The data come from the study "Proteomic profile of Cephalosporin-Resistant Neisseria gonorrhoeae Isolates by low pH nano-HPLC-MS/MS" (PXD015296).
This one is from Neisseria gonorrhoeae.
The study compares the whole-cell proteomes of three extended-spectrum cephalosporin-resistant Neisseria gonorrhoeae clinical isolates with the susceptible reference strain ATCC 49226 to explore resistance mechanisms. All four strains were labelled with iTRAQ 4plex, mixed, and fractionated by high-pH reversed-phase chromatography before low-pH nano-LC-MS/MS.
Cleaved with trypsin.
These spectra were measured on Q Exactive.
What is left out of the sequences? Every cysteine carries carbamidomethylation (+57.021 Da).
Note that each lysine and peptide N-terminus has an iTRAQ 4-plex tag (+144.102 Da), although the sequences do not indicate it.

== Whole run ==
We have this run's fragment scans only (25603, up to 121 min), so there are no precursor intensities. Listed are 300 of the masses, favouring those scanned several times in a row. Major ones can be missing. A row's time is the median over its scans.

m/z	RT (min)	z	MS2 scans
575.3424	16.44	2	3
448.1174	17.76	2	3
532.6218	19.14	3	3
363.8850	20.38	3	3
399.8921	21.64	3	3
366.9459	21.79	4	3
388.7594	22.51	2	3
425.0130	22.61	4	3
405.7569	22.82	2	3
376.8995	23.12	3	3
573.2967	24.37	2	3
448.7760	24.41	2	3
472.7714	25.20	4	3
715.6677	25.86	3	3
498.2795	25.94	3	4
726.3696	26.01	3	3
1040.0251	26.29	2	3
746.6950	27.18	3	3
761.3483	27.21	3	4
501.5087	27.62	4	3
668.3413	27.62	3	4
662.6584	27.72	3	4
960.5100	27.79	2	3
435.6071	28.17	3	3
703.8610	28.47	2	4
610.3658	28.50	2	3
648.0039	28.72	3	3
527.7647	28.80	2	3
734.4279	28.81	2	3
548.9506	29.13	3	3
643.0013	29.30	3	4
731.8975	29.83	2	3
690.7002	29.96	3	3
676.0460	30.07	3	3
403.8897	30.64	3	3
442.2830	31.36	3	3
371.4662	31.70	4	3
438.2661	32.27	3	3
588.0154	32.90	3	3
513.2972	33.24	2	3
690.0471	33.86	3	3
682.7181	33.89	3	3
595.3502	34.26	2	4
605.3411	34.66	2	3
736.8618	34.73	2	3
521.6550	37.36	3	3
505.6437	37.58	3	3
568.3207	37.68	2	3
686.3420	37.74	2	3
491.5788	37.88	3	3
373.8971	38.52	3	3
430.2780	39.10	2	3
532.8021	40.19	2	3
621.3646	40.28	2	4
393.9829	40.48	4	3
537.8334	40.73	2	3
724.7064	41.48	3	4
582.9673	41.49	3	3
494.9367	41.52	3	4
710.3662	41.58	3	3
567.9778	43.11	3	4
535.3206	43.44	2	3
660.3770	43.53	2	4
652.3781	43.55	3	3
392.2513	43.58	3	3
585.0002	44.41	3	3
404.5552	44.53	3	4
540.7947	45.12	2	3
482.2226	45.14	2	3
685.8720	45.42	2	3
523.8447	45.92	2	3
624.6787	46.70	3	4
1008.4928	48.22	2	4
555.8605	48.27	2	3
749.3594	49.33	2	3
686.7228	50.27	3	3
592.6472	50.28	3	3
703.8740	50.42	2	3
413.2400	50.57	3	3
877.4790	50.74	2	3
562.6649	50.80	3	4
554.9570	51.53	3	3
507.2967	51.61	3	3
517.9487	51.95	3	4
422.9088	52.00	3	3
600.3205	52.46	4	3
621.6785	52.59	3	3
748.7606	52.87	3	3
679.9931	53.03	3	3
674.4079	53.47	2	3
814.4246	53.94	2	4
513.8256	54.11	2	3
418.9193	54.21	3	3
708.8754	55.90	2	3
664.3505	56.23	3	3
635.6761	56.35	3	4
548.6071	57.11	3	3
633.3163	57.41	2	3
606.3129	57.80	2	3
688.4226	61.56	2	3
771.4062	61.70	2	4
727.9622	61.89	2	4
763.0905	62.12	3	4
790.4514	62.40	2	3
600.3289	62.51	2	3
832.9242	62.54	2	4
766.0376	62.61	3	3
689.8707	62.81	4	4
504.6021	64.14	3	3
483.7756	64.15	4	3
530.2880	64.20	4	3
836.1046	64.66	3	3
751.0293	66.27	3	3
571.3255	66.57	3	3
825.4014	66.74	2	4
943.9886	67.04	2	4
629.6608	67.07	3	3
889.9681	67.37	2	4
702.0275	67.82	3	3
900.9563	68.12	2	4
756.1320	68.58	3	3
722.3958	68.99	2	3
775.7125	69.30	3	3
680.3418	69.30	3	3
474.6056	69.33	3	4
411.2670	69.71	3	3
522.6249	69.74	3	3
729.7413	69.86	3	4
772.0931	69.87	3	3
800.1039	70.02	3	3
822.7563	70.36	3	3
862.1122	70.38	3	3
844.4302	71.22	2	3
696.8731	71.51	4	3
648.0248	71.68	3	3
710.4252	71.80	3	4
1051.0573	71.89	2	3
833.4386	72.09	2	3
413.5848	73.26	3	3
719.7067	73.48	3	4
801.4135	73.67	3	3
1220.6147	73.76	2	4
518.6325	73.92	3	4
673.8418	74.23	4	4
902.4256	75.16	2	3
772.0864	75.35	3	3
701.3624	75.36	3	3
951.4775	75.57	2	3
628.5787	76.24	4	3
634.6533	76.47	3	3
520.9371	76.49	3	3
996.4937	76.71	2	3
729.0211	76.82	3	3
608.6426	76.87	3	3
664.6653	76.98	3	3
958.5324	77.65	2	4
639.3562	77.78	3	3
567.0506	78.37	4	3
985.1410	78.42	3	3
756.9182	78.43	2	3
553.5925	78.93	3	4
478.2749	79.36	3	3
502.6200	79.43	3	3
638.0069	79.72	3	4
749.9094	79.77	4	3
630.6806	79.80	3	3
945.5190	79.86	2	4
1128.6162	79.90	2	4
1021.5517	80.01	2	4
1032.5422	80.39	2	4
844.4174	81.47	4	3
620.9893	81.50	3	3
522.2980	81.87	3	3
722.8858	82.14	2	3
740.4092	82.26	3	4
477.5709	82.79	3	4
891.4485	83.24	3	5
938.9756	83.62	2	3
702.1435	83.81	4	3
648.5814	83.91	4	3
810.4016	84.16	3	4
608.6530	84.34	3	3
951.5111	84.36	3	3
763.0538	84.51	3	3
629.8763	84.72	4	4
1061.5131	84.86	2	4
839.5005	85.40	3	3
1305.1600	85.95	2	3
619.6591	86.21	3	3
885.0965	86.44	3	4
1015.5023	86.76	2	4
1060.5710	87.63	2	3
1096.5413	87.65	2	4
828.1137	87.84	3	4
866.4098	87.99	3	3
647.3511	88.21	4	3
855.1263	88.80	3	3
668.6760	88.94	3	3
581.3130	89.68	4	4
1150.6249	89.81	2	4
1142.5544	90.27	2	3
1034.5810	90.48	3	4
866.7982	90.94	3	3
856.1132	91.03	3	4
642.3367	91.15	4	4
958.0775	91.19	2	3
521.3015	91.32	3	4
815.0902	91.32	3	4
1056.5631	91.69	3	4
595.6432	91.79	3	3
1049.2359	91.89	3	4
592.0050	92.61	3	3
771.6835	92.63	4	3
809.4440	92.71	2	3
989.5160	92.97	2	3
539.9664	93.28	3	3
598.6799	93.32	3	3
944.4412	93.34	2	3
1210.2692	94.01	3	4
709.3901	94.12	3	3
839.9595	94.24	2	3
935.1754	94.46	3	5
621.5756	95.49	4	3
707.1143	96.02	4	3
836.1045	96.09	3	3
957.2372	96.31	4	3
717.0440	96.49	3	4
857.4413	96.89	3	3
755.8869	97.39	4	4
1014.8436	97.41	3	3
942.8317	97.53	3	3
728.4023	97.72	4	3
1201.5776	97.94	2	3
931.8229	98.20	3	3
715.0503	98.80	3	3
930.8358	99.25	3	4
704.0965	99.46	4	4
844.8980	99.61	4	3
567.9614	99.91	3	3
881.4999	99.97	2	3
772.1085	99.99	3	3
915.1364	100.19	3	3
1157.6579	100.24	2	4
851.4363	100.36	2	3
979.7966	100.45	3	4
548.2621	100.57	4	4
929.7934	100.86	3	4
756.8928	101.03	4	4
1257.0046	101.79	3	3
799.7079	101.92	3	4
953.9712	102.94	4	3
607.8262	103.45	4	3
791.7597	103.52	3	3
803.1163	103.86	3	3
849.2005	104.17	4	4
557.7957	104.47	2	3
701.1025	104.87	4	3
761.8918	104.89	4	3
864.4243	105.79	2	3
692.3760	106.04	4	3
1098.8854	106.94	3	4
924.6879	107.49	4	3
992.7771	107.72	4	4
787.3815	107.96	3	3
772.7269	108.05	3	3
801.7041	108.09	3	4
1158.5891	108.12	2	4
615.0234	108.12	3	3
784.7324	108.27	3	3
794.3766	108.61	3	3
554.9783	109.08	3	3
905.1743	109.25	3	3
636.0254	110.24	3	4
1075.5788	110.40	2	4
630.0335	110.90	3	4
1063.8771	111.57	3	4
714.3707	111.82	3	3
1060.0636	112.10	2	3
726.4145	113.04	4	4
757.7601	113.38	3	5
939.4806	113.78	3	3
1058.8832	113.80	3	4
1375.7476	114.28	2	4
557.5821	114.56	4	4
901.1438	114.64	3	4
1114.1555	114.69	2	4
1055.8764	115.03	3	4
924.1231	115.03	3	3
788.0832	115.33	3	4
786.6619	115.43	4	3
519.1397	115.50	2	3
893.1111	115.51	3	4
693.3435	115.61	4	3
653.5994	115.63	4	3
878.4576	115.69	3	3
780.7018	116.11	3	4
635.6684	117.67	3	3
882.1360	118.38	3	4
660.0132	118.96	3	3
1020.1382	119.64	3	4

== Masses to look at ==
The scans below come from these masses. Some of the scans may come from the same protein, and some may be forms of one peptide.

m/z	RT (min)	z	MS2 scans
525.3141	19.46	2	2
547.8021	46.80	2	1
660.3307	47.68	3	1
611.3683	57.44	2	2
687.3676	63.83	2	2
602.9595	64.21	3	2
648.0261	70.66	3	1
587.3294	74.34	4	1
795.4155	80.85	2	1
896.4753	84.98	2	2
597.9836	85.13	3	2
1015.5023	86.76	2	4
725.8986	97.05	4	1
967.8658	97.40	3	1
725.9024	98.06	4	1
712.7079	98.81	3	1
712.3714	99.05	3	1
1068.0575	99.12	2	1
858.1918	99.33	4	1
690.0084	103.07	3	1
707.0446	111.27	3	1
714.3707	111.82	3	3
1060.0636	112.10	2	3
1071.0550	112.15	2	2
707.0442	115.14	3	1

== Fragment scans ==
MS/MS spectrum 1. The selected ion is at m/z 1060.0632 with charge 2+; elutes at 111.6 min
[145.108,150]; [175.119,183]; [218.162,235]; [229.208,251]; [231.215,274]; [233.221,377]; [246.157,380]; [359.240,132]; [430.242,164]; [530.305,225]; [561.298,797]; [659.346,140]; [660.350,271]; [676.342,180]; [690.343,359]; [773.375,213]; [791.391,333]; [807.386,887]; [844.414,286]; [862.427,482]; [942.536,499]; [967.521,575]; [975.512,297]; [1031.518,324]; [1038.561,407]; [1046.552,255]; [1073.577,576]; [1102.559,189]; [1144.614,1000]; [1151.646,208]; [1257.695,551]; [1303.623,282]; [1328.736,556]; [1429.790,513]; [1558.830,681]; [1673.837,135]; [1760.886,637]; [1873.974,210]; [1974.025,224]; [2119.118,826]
Interpretation: TISDETALAMGLIENLQR - 99%
Ions assigned:
- 1144.614: y10
- 2119.118: parent
- 561.298: b4
- 1558.830: y14
- 1760.886: y16
- 1073.577: y9
- 1328.736: y12
- 1257.695: y11
- 1429.790: y13
- 942.536: y8
- 862.427: b7
- 246.157: b1
- 690.343: b5
- 791.391: b6
- 975.512: b8
- 844.414: b7-H2O
- 1046.552: b9
- 218.162: a1
- 530.305: y4
- 773.375: b6-H2O
- 1873.974: y17
- 175.119: y1
- 145.108: whole tag
- 659.346: y5
- 359.240: b2
Probably mixed in: GVEMVM[Oxidation]PGENVTITVELIAPIAM[Oxidation]EEGLR (3+, m/z 1058.88): b3 430.242, b5 660.350, b6 807.386, y9 1031.518, y10 1102.559, b11 1303.623

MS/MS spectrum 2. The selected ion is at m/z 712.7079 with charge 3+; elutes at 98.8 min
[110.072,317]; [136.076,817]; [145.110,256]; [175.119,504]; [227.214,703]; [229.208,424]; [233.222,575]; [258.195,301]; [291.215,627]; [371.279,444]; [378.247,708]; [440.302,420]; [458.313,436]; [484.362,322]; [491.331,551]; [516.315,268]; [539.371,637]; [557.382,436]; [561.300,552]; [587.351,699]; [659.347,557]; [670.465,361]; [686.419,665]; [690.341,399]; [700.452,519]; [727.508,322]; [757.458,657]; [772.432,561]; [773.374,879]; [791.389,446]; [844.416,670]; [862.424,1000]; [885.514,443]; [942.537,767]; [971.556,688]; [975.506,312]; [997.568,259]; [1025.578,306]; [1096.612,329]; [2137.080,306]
Interpretation: TISDETALAM[Oxidation]GLIENLQR as its M+1 isotope - 99%
Ions assigned:
- 862.424: b7
- 773.374: b6-H2O
- 942.537: y8
- 844.416: b7-H2O
- 772.432: y6
- 659.347: y5
- 561.300: b4
- 175.119: y1
- 791.389: b6
- 885.514: y7
- 690.341: b5
- 1096.612: y10-CH4SO
- 975.506: b8
- 1025.578: y9-CH4SO
- 145.110: whole tag

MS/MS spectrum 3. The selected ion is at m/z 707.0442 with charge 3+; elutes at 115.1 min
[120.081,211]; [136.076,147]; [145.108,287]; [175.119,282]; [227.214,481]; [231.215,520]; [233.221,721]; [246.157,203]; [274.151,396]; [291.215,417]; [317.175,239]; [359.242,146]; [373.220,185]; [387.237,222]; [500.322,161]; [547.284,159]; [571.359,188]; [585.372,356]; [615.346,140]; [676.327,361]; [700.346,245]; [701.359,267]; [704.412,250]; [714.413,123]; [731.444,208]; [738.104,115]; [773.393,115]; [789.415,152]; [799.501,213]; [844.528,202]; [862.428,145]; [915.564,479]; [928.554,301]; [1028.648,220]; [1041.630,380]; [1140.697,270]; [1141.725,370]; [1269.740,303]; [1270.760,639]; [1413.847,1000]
The same neutral mass as scan 1, in a different charge state, but 4 min later. Recurring here: scan 1's b1, b2, b7 and y1.
Interpretation: TISDETALAMGLIENLQR - 60%; another sequence or form - 40%
Ions assigned:
- 145.108: whole tag
- 175.119: y1
- 701.359: parent-NH3^3+
- 246.157: b1
- 359.242: b2
- 862.428: b7
- 773.393: b6-H2O
Probably mixed in: ELIAIAVAITTR (2+, m/z 707.94): b2 387.237, b3 500.322, b4 571.359, y7 731.444, y8 844.528, y9 915.564, y10 1028.648, y11 1141.725

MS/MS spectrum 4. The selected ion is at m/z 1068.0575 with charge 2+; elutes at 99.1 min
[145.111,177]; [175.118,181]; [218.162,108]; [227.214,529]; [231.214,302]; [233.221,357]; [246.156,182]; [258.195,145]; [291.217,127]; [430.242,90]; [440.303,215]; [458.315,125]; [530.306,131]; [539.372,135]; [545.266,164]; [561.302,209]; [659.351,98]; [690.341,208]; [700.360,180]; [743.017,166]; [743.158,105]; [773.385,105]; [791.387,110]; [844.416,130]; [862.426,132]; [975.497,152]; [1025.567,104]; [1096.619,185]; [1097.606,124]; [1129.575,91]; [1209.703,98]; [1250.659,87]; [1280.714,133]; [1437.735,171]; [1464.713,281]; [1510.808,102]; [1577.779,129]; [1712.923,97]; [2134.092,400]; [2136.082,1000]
Relative to scan 1, the neutral mass is about 15.99 Da heavier. Shared peaks include that scan's b4, b5, b6, b7, b8, y1, y4 and y5.
Interpretation: TISDETALAM[Oxidation]GLIENLQR - 99%
Ions assigned:
- 561.302: b4
- 690.341: b5
- 246.156: b1
- 175.118: y1
- 975.497: b8
- 862.426: b7
- 530.306: y4
- 844.416: b7-H2O
- 791.387: b6
- 218.162: a1
- 773.385: b6-H2O
- 1025.567: y9-CH4SO
- 659.351: y5
- 1129.575: b10-CH4SO

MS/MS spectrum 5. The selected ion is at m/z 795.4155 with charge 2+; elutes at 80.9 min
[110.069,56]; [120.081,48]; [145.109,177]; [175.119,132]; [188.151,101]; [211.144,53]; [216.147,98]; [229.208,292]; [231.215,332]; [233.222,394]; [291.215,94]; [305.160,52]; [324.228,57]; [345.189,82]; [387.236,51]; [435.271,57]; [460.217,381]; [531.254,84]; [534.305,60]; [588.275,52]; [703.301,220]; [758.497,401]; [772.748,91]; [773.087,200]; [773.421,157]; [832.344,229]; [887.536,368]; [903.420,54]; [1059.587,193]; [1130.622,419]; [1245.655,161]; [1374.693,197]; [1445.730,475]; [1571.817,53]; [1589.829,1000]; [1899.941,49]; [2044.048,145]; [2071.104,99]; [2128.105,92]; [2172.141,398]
Interpretation: AEDAGDEPLLLFR - 99%
Ions assigned:
- 1589.829: parent
- 1130.622: y10
- 758.497: y6
- 460.217: b3
- 887.536: y7
- 832.344: b7
- 703.301: b6
- 1374.693: y12
- 1059.587: y9
- 145.109: whole tag
- 1245.655: y11
- 175.119: y1
- 188.151: a1
- 216.147: b1
- 531.254: b4
- 345.189: b2
- 435.271: y3
- 324.228: internal PLL
- 211.144: internal PL
- 588.275: b5
- 305.160: y2-NH3
- 120.081: imm F

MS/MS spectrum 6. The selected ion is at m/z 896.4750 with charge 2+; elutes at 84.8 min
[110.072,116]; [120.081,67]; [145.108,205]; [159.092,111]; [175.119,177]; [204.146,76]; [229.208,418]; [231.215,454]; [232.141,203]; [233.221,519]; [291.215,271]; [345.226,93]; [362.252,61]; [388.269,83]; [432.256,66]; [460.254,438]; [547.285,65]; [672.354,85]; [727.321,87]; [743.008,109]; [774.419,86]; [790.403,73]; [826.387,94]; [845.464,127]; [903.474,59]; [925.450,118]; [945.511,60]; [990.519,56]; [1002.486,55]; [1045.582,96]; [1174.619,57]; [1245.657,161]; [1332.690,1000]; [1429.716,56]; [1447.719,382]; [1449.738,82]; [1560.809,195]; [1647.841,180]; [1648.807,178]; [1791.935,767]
Interpretation: SLN[Deamidated]SAETVAGWVGSIR - 99%
Ions assigned:
- 1332.690: y13
- 1791.935: parent
- 460.254: b3
- 1447.719: y14
- 145.108: whole tag
- 232.141: b1
- 1560.809: y15
- 175.119: y1
- 1245.657: y12
- 845.464: y8
- 159.092: imm W
- 1045.582: y10
- 345.226: b2
- 774.419: y7
- 204.146: a1
- 432.256: y4
- 547.285: b4
- 1174.619: y11
- 1429.716: y14-H2O

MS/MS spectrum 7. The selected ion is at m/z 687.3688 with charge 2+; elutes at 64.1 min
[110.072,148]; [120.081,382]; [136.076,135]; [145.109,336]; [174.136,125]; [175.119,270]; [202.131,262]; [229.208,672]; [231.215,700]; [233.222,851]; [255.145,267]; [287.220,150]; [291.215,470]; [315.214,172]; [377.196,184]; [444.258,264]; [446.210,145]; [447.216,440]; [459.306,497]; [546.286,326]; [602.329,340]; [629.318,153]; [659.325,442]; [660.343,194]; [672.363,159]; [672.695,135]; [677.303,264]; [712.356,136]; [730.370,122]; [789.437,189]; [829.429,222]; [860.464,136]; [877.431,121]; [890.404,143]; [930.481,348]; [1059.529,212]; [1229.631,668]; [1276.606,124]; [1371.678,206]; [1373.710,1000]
Interpretation: DWNVVAEQLR - 90%
Ions assigned:
- 659.325: b4
- 145.109: whole tag
- 175.119: y1
- 829.429: b6
- 446.210: b2

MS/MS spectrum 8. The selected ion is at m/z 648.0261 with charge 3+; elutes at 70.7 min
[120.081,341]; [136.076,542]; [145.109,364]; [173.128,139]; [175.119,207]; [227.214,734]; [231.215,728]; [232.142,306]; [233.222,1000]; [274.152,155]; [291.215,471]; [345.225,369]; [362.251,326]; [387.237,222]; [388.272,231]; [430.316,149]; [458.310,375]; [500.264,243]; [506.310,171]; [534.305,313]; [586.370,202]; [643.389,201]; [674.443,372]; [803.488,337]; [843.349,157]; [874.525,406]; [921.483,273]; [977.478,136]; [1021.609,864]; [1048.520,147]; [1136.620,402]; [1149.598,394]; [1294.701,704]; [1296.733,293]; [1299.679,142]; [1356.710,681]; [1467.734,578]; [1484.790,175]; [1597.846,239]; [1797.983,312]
Interpretation: SLLQGYDFAELNKR - 99%
Ions assigned:
- 1356.710: y10
- 1467.734: y11-NH3
- 136.076: imm Y
- 874.525: y6
- 1136.620: y8
- 458.310: b3
- 674.443: y4
- 345.225: b2
- 145.109: whole tag
- 120.081: imm F
- 803.488: y5
- 232.142: b1
- 921.483: b7
- 1597.846: y12
- 175.119: y1
- 586.370: b4
- 643.389: b5
- 430.316: a3
- 1299.679: y9

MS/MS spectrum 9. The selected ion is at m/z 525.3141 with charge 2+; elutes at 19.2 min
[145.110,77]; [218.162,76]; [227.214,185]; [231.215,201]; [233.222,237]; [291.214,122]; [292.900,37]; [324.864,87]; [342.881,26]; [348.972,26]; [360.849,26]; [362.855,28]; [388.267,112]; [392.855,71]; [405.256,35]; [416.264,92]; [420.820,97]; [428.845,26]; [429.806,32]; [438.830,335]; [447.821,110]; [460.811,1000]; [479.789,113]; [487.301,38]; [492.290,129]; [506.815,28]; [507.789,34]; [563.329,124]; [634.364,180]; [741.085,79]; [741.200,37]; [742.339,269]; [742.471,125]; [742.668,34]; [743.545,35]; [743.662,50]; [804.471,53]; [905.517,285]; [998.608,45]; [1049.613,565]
Interpretation: TGLAASNK - 99%
Ions assigned:
- 634.364: y5
- 492.290: y3
- 563.329: y4
- 291.214: y1
- 388.267: a3
- 416.264: b3
- 145.110: whole tag
- 218.162: a1
- 804.471: y7
- 487.301: b4
- 405.256: y2

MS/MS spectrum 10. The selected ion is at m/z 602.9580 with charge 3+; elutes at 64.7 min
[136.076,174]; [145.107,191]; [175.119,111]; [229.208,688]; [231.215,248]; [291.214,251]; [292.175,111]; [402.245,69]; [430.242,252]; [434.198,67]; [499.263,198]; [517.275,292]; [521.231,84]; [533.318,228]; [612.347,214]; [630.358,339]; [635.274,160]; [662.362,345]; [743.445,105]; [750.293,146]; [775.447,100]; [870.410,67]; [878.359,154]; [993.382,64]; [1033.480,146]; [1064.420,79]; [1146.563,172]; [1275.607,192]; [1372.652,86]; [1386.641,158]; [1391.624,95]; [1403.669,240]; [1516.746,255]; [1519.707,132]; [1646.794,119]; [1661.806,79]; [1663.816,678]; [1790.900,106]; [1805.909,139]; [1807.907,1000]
Interpretation: GLDSLLAN[Deamidated]GADNSSGDR - 99%
Ions assigned:
- 630.358: b5
- 517.275: b4
- 430.242: b3
- 612.347: b5-H2O
- 499.263: b4-H2O
- 635.274: y6
- 878.359: y9
- 750.293: y7
- 175.119: y1
- 743.445: b6
- 521.231: y5
- 1064.420: y11
- 402.245: a3
- 434.198: y4
- 993.382: y10

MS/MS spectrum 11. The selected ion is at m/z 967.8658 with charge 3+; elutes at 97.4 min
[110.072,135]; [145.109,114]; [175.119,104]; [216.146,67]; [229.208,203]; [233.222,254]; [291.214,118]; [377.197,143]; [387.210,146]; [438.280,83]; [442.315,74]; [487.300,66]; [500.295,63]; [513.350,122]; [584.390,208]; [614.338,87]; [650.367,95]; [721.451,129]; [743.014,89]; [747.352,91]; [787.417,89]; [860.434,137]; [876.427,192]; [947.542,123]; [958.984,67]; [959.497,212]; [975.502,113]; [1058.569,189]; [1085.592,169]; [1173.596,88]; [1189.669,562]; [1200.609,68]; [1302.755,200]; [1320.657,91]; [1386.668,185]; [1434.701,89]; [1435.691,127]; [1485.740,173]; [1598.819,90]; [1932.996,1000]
Interpretation: ALLAAHPELELIVADDGLQHYALQR as its M+1 isotope - 99%
Ions assigned:
- 1189.669: b10
- 584.390: b5
- 1302.755: b11
- 1386.668: y12
- 1485.740: y13
- 1085.592: y9
- 110.072: imm H
- 721.451: b6
- 947.542: b8
- 513.350: b4
- 145.109: whole tag
- 175.119: y1
- 650.367: y5
- 1598.819: y14
- 787.417: y6
- 442.315: b3
- 1200.609: y10
- 216.146: b1
- 487.300: y4

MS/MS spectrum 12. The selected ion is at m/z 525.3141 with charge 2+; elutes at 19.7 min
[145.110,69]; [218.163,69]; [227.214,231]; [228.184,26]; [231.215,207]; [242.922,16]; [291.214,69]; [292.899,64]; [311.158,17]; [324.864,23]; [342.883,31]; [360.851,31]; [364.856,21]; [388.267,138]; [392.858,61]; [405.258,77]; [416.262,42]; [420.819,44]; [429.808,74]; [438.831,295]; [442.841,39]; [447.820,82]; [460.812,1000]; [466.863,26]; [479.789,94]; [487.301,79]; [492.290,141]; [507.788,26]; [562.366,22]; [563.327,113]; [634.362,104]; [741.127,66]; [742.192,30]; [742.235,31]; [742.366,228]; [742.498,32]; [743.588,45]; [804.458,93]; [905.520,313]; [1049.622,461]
The same precursor as scan 9. Recurring here: scan 9's b3, b4, y1, y2, y3, y4 and y5.
Interpretation: TGLAASNK - 99%
Ions assigned:
- 1049.622: parent
- 492.290: y3
- 388.267: a3
- 563.327: y4
- 634.362: y5
- 487.301: b4
- 405.258: y2
- 145.110: whole tag
- 291.214: y1
- 218.163: a1
- 416.262: b3

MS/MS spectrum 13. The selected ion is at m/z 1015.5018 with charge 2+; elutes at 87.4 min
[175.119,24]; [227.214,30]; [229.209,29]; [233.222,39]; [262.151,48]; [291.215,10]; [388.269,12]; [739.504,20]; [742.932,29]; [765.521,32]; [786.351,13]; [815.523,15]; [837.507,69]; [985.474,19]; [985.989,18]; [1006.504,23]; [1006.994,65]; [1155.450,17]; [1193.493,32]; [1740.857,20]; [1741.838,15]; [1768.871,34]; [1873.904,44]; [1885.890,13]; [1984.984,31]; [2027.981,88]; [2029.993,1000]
Interpretation: unidentified

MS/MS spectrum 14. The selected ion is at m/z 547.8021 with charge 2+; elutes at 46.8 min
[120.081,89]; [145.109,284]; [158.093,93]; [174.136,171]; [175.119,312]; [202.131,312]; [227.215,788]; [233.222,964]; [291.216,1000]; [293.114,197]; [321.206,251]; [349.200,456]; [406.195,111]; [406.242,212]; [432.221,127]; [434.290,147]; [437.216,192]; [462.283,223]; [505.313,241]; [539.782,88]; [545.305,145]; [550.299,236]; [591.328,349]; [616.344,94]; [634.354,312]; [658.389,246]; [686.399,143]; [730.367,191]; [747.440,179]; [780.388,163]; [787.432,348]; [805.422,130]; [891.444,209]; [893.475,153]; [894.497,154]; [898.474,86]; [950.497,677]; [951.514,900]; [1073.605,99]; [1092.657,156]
Interpretation: YELIAGER - 99%
Ions assigned:
- 787.432: y7
- 175.119: y1
- 145.109: whole tag
- 658.389: y6
- 550.299: b3
- 437.216: b2
- 545.305: y5
- 432.221: y4
- 158.093: y1-NH3
Probably mixed in: GFIEVDK (2+, m/z 548.32): y1 291.216, b2 349.200, y2 406.242, b3 462.283, y3 505.313, b4 591.328, y4 634.354, y5 747.440, b6 805.422

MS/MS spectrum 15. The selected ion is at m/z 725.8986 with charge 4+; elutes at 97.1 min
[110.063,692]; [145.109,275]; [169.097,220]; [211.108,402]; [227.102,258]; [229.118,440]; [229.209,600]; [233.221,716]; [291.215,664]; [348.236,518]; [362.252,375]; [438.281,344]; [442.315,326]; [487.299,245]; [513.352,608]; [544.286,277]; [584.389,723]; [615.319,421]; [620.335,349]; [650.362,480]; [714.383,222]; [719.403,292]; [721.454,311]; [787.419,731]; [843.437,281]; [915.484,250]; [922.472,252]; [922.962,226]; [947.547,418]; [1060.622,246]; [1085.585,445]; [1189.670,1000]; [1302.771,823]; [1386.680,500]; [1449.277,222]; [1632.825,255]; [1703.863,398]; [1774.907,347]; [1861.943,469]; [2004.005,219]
Interpretation: ALLAAHPELELIVADDGLQHYALQR - 99%
Ions assigned:
- 1189.670: b10
- 787.419: y6
- 584.389: b5
- 513.352: b4
- 1386.680: y12
- 650.362: y5
- 1085.585: y9
- 947.547: b8
- 442.315: b3
- 721.454: b6
- 145.109: whole tag
- 227.102: internal PE
- 915.484: y7
- 1060.622: b9
- 487.299: y4

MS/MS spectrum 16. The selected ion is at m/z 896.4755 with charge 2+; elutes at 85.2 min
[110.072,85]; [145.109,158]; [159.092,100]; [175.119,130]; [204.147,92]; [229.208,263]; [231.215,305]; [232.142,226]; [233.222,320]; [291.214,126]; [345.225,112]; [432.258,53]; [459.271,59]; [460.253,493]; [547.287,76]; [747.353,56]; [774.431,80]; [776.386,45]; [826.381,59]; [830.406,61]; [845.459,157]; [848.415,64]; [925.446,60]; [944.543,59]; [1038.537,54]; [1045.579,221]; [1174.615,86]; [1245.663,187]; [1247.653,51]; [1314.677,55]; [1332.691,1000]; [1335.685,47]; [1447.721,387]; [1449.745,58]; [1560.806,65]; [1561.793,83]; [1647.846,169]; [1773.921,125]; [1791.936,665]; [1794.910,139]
Same precursor as scan 6 and at about the same time. Shared peaks include scan 6's y7, y8, y10, y11, y12, y13, y14 and y15.
Interpretation: SLN[Deamidated]SAETVAGWVGSIR - 99%
Ions assigned:
- 1332.691: y13
- 1791.936: parent
- 460.253: b3
- 1447.721: y14
- 232.142: b1
- 1045.579: y10
- 1245.663: y12
- 145.109: whole tag
- 845.459: y8
- 175.119: y1
- 345.225: b2
- 159.092: imm W
- 204.147: a1
- 1174.615: y11
- 774.431: y7
- 547.287: b4
- 1560.806: y15
- 848.415: b7
- 830.406: b7-H2O
- 944.543: y9
- 1314.677: y13-H2O
- 432.258: y4

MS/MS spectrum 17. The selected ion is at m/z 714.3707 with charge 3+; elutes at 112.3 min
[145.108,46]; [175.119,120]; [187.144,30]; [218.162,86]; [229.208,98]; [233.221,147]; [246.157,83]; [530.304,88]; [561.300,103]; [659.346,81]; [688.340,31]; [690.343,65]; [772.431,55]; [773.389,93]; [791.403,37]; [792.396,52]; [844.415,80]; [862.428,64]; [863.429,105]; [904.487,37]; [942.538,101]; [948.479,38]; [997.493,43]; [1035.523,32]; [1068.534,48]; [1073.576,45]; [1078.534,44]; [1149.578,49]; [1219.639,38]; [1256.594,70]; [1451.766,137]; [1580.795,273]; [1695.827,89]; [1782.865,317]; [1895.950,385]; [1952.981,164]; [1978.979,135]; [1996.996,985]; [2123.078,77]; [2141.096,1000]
Interpretation: unidentified

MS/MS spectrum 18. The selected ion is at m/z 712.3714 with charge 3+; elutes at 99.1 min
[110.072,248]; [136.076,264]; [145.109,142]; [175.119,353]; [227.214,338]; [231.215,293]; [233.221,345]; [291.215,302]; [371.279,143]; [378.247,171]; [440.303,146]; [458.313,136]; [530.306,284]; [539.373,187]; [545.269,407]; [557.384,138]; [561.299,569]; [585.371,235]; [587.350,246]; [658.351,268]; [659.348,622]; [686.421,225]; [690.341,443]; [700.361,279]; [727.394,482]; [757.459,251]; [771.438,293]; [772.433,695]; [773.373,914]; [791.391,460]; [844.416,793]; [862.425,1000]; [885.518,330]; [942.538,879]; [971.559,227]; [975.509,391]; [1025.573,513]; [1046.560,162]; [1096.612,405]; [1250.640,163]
The same neutral mass as scan 4, in a different charge state and at about the same time. Recurring here: scan 4's b4, b5, b6, b7, b8, y1, y4 and y5.
Interpretation: TISDETALAM[Oxidation]GLIENLQR - 90%
Ions assigned:
- 862.425: b7
- 773.373: b6-H2O
- 942.538: y8
- 844.416: b7-H2O
- 772.433: y6
- 659.348: y5
- 561.299: b4
- 1025.573: y9-CH4SO
- 791.391: b6
- 690.341: b5
- 1096.612: y10-CH4SO
- 975.509: b8
- 175.119: y1
- 885.518: y7
- 530.306: y4
- 1046.560: b9
- 145.109: whole tag
Probably mixed in: LLSVLGYDDEQAVAIVER (3+, m/z 712.06): b2 371.279, b3 458.313, y5 587.350, y6 686.421, y7 757.459

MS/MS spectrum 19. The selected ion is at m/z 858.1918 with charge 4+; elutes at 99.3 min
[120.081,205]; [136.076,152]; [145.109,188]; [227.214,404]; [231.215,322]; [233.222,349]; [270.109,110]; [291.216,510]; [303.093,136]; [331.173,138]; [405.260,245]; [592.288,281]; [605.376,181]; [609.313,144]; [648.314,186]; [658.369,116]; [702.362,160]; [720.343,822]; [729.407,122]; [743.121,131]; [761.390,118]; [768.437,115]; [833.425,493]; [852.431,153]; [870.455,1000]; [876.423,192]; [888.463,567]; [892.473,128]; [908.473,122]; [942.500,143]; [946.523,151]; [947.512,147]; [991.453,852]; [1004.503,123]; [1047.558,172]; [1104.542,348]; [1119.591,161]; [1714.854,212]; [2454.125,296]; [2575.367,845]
Interpretation: IDRDGAGISFTEFAYSLLQGYDFAELNK as its M+1 isotope - 60%; another sequence or form - 40%
Ions assigned:
- 291.216: y1
- 592.288: y9-NH3^2+
- 405.260: y2
- 120.081: imm F
- 145.109: whole tag
- 136.076: imm Y
- 942.500: b8

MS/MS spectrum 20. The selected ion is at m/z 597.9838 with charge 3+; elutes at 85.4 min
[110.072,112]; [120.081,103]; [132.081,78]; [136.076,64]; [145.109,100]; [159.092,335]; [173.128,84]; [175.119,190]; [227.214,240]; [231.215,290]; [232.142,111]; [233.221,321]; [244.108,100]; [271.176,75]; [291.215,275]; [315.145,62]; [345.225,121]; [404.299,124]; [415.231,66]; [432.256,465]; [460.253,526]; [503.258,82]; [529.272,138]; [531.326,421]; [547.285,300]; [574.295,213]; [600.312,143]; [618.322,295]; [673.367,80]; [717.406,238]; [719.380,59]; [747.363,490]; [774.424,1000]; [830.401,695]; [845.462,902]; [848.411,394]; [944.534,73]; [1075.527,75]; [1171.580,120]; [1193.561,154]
The same neutral mass as scan 6, in a different charge state. Shared peaks include that scan's b1, b2, b3, b4, y1, y4, y7 and y8.
Interpretation: SLN[Deamidated]SAETVAGWVGSIR - 99%
Ions assigned:
- 774.424: y7
- 845.462: y8
- 830.401: b7-H2O
- 460.253: b3
- 747.363: b6
- 432.256: y4
- 531.326: y5
- 848.411: b7
- 159.092: imm W
- 547.285: b4
- 618.322: b5
- 717.406: y6
- 175.119: y1
- 600.312: b5-H2O
- 529.272: b4-H2O
- 345.225: b2
- 232.142: b1
- 244.108: internal GW
- 145.109: whole tag
- 271.176: y2-NH3
- 944.534: y9
- 415.231: y4-NH3
- 315.145: internal AGW

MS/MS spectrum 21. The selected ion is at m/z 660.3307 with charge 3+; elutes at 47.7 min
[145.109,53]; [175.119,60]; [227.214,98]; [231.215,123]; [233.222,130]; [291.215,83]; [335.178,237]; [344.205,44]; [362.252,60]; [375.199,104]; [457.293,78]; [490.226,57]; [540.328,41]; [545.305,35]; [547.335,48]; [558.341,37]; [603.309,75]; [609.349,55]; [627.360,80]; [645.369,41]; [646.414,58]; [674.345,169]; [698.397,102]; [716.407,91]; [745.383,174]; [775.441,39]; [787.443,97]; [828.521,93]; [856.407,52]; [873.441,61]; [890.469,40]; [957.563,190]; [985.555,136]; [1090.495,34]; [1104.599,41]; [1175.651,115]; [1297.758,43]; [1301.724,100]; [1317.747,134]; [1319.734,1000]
Interpretation: no confident match
Several fragments fit a peptide of similar m/z: ATLDDLGQAK (2+, m/z 660.37): y1 291.215, y2 362.252, b4 545.305, y4 547.335, y6 775.441, y7 890.469, y9 1104.599

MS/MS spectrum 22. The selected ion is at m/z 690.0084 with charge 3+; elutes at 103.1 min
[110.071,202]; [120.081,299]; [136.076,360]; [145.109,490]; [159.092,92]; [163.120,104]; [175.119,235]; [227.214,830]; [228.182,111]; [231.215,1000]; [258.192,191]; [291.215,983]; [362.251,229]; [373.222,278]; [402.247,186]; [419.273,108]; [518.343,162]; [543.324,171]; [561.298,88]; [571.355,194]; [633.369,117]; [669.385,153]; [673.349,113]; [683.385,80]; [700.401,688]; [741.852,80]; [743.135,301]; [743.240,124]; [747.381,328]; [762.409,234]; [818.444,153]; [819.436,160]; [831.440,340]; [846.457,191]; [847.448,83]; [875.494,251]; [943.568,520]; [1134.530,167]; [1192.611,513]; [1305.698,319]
Interpretation: not identified

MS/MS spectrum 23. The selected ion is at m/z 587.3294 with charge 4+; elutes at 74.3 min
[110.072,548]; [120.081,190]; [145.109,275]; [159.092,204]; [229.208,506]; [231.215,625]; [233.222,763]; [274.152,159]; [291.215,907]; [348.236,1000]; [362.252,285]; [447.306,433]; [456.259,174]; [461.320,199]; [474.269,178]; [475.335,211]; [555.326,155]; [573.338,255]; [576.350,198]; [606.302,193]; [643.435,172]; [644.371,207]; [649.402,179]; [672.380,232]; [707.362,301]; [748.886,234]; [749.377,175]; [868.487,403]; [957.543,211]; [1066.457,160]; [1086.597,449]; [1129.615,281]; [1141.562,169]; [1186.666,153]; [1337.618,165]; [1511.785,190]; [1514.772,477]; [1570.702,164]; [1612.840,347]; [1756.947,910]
Interpretation: RLADEFGLTHETIAQAVGK as its M+2 isotope - 75%; another sequence or form - 25%
Ions assigned:
- 348.236: y2
- 291.215: y1
- 110.072: imm H
- 1514.772: b12
- 447.306: y3
- 707.362: b11^2+
- 1129.615: b9-H2O
- 145.109: whole tag
- 748.886: b12-H2O^2+
- 120.081: imm F
- 749.377: b12-NH3^2+

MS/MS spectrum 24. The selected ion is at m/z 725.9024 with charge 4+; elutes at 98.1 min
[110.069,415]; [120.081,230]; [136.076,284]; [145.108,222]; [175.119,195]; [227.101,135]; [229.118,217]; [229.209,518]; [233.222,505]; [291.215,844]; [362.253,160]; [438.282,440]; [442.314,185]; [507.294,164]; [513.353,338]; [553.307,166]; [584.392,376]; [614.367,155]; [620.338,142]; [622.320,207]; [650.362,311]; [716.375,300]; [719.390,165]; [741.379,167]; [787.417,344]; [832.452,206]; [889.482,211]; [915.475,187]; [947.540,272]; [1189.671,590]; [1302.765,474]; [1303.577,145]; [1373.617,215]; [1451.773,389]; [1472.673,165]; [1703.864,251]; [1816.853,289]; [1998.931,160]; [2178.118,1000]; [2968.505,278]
The same precursor as scan 15. The peaks in common include scan 15's b3, b4, b5, b8, b10, y5, y6 and y7.
Interpretation: ALLAAHPELELIVADDGLQHYALQR - 90%
Ions assigned:
- 1189.671: b10
- 1302.765: b11
- 110.069: imm H
- 584.392: b5
- 787.417: y6
- 513.353: b4
- 650.362: y5
- 136.076: imm Y
- 947.540: b8
- 145.108: whole tag
- 175.119: y1
- 915.475: y7
- 442.314: b3

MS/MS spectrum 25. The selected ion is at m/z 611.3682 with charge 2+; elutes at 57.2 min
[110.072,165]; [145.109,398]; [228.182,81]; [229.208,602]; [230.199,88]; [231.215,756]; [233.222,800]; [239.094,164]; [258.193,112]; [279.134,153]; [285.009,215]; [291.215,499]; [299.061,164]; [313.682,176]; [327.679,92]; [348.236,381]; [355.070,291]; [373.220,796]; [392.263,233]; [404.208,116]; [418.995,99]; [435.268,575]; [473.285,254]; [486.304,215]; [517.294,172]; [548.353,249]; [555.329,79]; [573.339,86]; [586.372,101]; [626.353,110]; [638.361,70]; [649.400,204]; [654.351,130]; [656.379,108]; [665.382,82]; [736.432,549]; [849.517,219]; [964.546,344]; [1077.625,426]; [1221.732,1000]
Interpretation: LDISTLSGK - 99%
Ions assigned:
- 1221.732: parent
- 373.220: b2
- 435.268: y3
- 736.432: y6
- 291.215: y1
- 145.109: whole tag
- 348.236: y2
- 964.546: y8
- 548.353: y4
- 849.517: y7
- 486.304: b3
- 649.400: y5
- 258.193: b1
- 656.379: b5-H2O
- 230.199: a1
- 573.339: b4
- 555.329: b4-H2O

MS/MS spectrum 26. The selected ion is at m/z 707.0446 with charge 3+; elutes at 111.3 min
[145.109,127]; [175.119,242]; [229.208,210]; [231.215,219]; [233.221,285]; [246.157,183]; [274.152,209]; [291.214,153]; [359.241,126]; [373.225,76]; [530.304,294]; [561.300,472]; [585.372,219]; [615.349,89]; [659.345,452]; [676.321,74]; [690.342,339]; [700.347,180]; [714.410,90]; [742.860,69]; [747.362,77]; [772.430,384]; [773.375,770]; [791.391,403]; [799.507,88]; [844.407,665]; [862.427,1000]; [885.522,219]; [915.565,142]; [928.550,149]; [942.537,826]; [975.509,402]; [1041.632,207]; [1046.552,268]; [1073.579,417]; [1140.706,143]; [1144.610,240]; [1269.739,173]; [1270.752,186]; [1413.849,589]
Same neutral mass as scan 1, at another charge and at about the same time. Shared peaks include scan 1's b8, b9, y1, y4, y5, y8, y9 and y10.
Interpretation: TISDETALAMGLIENLQR - 99%
Ions assigned:
- 862.427: b7
- 942.537: y8
- 773.375: b6-H2O
- 561.300: b4
- 659.345: y5
- 1073.579: y9
- 791.391: b6
- 975.509: b8
- 772.430: y6
- 690.342: b5
- 530.304: y4
- 1046.552: b9
- 175.119: y1
- 1144.610: y10
- 885.522: y7
- 246.157: b1
- 145.109: whole tag
- 359.241: b2
Probably mixed in: EVLEVVLELAR (2+, m/z 707.43): b4 615.349, b5 714.410, y7 799.507, y8 928.550, y9 1041.632

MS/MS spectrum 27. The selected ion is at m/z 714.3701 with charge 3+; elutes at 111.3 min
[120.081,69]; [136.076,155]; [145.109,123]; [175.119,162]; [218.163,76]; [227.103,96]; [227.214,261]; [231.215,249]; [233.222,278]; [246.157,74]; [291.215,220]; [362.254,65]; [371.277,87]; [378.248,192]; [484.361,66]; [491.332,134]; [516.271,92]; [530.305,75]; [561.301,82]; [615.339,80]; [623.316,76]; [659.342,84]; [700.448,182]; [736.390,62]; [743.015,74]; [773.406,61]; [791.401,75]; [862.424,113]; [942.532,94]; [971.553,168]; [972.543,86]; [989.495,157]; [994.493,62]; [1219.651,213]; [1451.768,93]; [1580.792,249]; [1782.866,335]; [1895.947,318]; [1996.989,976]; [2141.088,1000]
Interpretation: unidentified

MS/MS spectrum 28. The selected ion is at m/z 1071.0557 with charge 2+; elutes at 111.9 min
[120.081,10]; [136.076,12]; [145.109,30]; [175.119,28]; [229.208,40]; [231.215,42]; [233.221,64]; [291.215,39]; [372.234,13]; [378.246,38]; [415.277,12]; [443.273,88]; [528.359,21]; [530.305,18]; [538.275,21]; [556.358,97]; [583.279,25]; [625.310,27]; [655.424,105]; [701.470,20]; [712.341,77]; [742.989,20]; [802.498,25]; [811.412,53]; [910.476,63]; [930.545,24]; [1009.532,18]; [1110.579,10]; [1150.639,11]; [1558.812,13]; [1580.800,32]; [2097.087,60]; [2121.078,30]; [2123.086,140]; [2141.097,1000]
Interpretation: TISDETALAMGLIENLQR, carrying a sodium ion in place of a proton (+21.982 Da) at an undetermined site - 40%; another sequence or form - 60%
Ions assigned:
- 2141.097: parent
- 145.109: whole tag
- 175.119: y1
- 583.279: b4
- 530.305: y4
- 1558.812: y14

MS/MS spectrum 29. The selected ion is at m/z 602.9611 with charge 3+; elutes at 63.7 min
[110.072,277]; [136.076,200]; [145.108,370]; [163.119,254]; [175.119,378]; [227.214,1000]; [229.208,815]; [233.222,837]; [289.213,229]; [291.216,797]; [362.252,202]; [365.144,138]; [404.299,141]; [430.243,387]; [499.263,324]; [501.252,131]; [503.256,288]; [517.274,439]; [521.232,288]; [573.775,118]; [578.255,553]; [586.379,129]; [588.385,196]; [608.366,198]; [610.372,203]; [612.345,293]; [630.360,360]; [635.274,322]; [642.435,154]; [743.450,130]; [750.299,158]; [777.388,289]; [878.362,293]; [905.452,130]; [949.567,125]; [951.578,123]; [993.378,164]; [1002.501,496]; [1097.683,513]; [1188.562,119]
The same precursor as scan 10. The peaks in common include scan 10's b5, b6, y1, y5, y6, y7, y9 and y10.
Interpretation: GLDSLLAN[Deamidated]GADNSSGDR - 80%; GLDSLLANGADNSSGDR as its M+1 isotope - 5%
The 1 Da shift has two readings: isotope or deamidation.
Ions assigned (best match):
- 517.274: b4
- 430.243: b3
- 175.119: y1
- 145.108: whole tag
- 630.360: b5
- 499.263: b4-H2O
- 635.274: y6
- 612.345: b5-H2O
- 878.362: y9
- 521.232: y5
- 993.378: y10
- 750.299: y7
- 743.450: b6

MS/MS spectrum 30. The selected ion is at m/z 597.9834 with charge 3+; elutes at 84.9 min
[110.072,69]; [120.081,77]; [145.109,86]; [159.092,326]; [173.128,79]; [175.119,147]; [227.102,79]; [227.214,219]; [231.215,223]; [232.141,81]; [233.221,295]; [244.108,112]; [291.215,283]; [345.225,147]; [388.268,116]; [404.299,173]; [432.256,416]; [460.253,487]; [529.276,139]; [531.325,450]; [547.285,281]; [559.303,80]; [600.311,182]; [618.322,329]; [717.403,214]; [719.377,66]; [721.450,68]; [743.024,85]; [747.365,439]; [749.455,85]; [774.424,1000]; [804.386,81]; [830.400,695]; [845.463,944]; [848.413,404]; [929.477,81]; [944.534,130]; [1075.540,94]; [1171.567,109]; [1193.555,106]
The same precursor as scan 20. Shared peaks include that scan's b7, y1, y4, y5, y6, y7, y8 and y9.
Interpretation: SLN[Deamidated]SAETVAGWVGSIR - 99%
Ions assigned:
- 774.424: y7
- 845.463: y8
- 830.400: b7-H2O
- 460.253: b3
- 531.325: y5
- 747.365: b6
- 432.256: y4
- 848.413: b7
- 618.322: b5
- 159.092: imm W
- 547.285: b4
- 717.403: y6
- 600.311: b5-H2O
- 345.225: b2
- 175.119: y1
- 529.276: b4-H2O
- 944.534: y9
- 244.108: internal GW
- 1075.540: b10
- 145.109: whole tag
- 929.477: b8-H2O
- 232.141: b1

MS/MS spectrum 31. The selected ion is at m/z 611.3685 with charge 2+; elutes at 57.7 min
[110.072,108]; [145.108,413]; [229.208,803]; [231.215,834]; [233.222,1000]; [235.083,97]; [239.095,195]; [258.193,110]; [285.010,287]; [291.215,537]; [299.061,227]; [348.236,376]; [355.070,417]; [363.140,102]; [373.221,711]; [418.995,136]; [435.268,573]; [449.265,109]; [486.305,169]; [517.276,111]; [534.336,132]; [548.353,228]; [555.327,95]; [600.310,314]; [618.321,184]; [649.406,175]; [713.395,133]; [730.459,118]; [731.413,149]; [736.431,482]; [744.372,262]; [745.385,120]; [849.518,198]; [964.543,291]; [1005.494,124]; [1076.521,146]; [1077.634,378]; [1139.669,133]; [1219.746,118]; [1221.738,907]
Same precursor as scan 25. Shared peaks include that scan's y1, y2, y3, y4, y5, y6, y7 and y8.
Interpretation: LDISTLSGK - 99%
Ions assigned:
- 373.221: b2
- 435.268: y3
- 291.215: y1
- 736.431: y6
- 145.108: whole tag
- 348.236: y2
- 964.543: y8
- 548.353: y4
- 849.518: y7
- 649.406: y5
- 486.305: b3
- 258.193: b1
- 555.327: b4-H2O

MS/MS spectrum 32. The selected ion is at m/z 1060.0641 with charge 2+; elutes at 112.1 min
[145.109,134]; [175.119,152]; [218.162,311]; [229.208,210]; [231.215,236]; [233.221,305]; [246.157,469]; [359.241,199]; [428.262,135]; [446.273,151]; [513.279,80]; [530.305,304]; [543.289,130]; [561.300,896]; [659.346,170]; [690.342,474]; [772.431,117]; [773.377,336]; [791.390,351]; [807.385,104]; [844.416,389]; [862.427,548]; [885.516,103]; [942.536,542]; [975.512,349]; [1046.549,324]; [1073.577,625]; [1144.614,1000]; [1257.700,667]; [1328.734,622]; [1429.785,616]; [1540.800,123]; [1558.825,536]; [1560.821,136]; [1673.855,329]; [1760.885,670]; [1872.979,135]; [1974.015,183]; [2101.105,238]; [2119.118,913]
Same neutral mass as scan 26, at another charge. Shared peaks include scan 26's y1, y4, y5, y6, y7, y8, y9 and y10.
Interpretation: TISDETALAMGLIENLQR - 99%
Ions assigned:
- 1144.614: y10
- 2119.118: parent
- 561.300: b4
- 1760.885: y16
- 1257.700: y11
- 1073.577: y9
- 1328.734: y12
- 1429.785: y13
- 862.427: b7
- 942.536: y8
- 1558.825: y14
- 690.342: b5
- 246.157: b1
- 844.416: b7-H2O
- 791.390: b6
- 975.512: b8
- 773.377: b6-H2O
- 1673.855: y15
- 1046.549: b9
- 218.162: a1
- 530.305: y4
- 359.241: b2
- 659.346: y5
- 175.119: y1
- 446.273: b3
- 428.262: b3-H2O
- 145.109: whole tag
- 543.289: b4-H2O
- 772.431: y6
- 885.516: y7
- 513.279: y4-NH3

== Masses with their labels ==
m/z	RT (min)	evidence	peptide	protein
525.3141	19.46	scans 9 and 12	TGLAASNK	tyrS
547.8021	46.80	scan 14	YELIAGER	Chromosome partitioning protein ParB (Q5F4Z9)
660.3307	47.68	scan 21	unlabelled	-
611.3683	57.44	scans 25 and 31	LDISTLSGK	lpxK
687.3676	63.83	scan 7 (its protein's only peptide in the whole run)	DWNVVAEQLR	TonB-dependent receptor (A0AAX2TNW7) (rests on one peptide)
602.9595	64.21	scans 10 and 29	GLDSLLAN[Deamidated]GADNSSGDR	Chromosome partitioning protein ParB (Q5F4Z9)
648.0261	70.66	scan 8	SLLQGYDFAELNKR	tyrS
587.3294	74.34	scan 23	RLADEFGLTHETIAQAVGK as its M+2 isotope (uncertain)	Chromosome partitioning protein ParB (Q5F4Z9), if the peptide is right
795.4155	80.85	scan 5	AEDAGDEPLLLFR	lpxK
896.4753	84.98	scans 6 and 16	SLN[Deamidated]SAETVAGWVGSIR	tyrS
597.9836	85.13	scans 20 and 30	SLN[Deamidated]SAETVAGWVGSIR	tyrS
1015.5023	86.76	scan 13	unlabelled	-
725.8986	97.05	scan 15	ALLAAHPELELIVADDGLQHYALQR	lpxK
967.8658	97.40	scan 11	ALLAAHPELELIVADDGLQHYALQR as its M+1 isotope	lpxK
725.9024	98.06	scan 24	ALLAAHPELELIVADDGLQHYALQR	lpxK
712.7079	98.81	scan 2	TISDETALAM[Oxidation]GLIENLQR as its M+1 isotope	Chromosome partitioning protein ParB (Q5F4Z9)
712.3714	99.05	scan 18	TISDETALAM[Oxidation]GLIENLQR	Chromosome partitioning protein ParB (Q5F4Z9)
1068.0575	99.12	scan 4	TISDETALAM[Oxidation]GLIENLQR	Chromosome partitioning protein ParB (Q5F4Z9)
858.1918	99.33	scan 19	IDRDGAGISFTEFAYSLLQGYDFAELNK as its M+1 isotope (uncertain)	tyrS, if the peptide is right
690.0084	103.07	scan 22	unlabelled	-
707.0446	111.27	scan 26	TISDETALAMGLIENLQR	Chromosome partitioning protein ParB (Q5F4Z9)
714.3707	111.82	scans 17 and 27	unlabelled	-
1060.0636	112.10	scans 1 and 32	TISDETALAMGLIENLQR	Chromosome partitioning protein ParB (Q5F4Z9)
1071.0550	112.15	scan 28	TISDETALAMGLIENLQR + a sodium ion in place of a proton (+21.982 Da) (site open) (only a guess)	Chromosome partitioning protein ParB (Q5F4Z9), if the peptide is right
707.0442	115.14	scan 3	TISDETALAMGLIENLQR (uncertain)	Chromosome partitioning protein ParB (Q5F4Z9), if the peptide is right

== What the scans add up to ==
- Scans 1, 2, 4, 10, 14, 18, 26, 29 and 32: 3 peptides of Chromosome partitioning protein ParB (NGO_2141, Q5F4Z9). These scans cover residues 11-27, 78-85 and 104-121 of its 286 residues. Scans 3, 23 and 28 may belong here too.
- Scans 5, 11, 15, 24, 25 and 31: 3 peptides of Tetraacyldisaccharide 4'-kinase (lpxK, Q5F9Z2). These scans cover residues 112-124, 142-166 and 240-248 of its 343 residues.
- Scans 6, 8, 9, 12, 16, 20 and 30: 3 peptides of Tyrosine--tRNA ligase (tyrS, Q5FAF7). These scans cover residues 87-102, 172-185 and 362-369 of its 431 residues. Scan 19 may belong here too.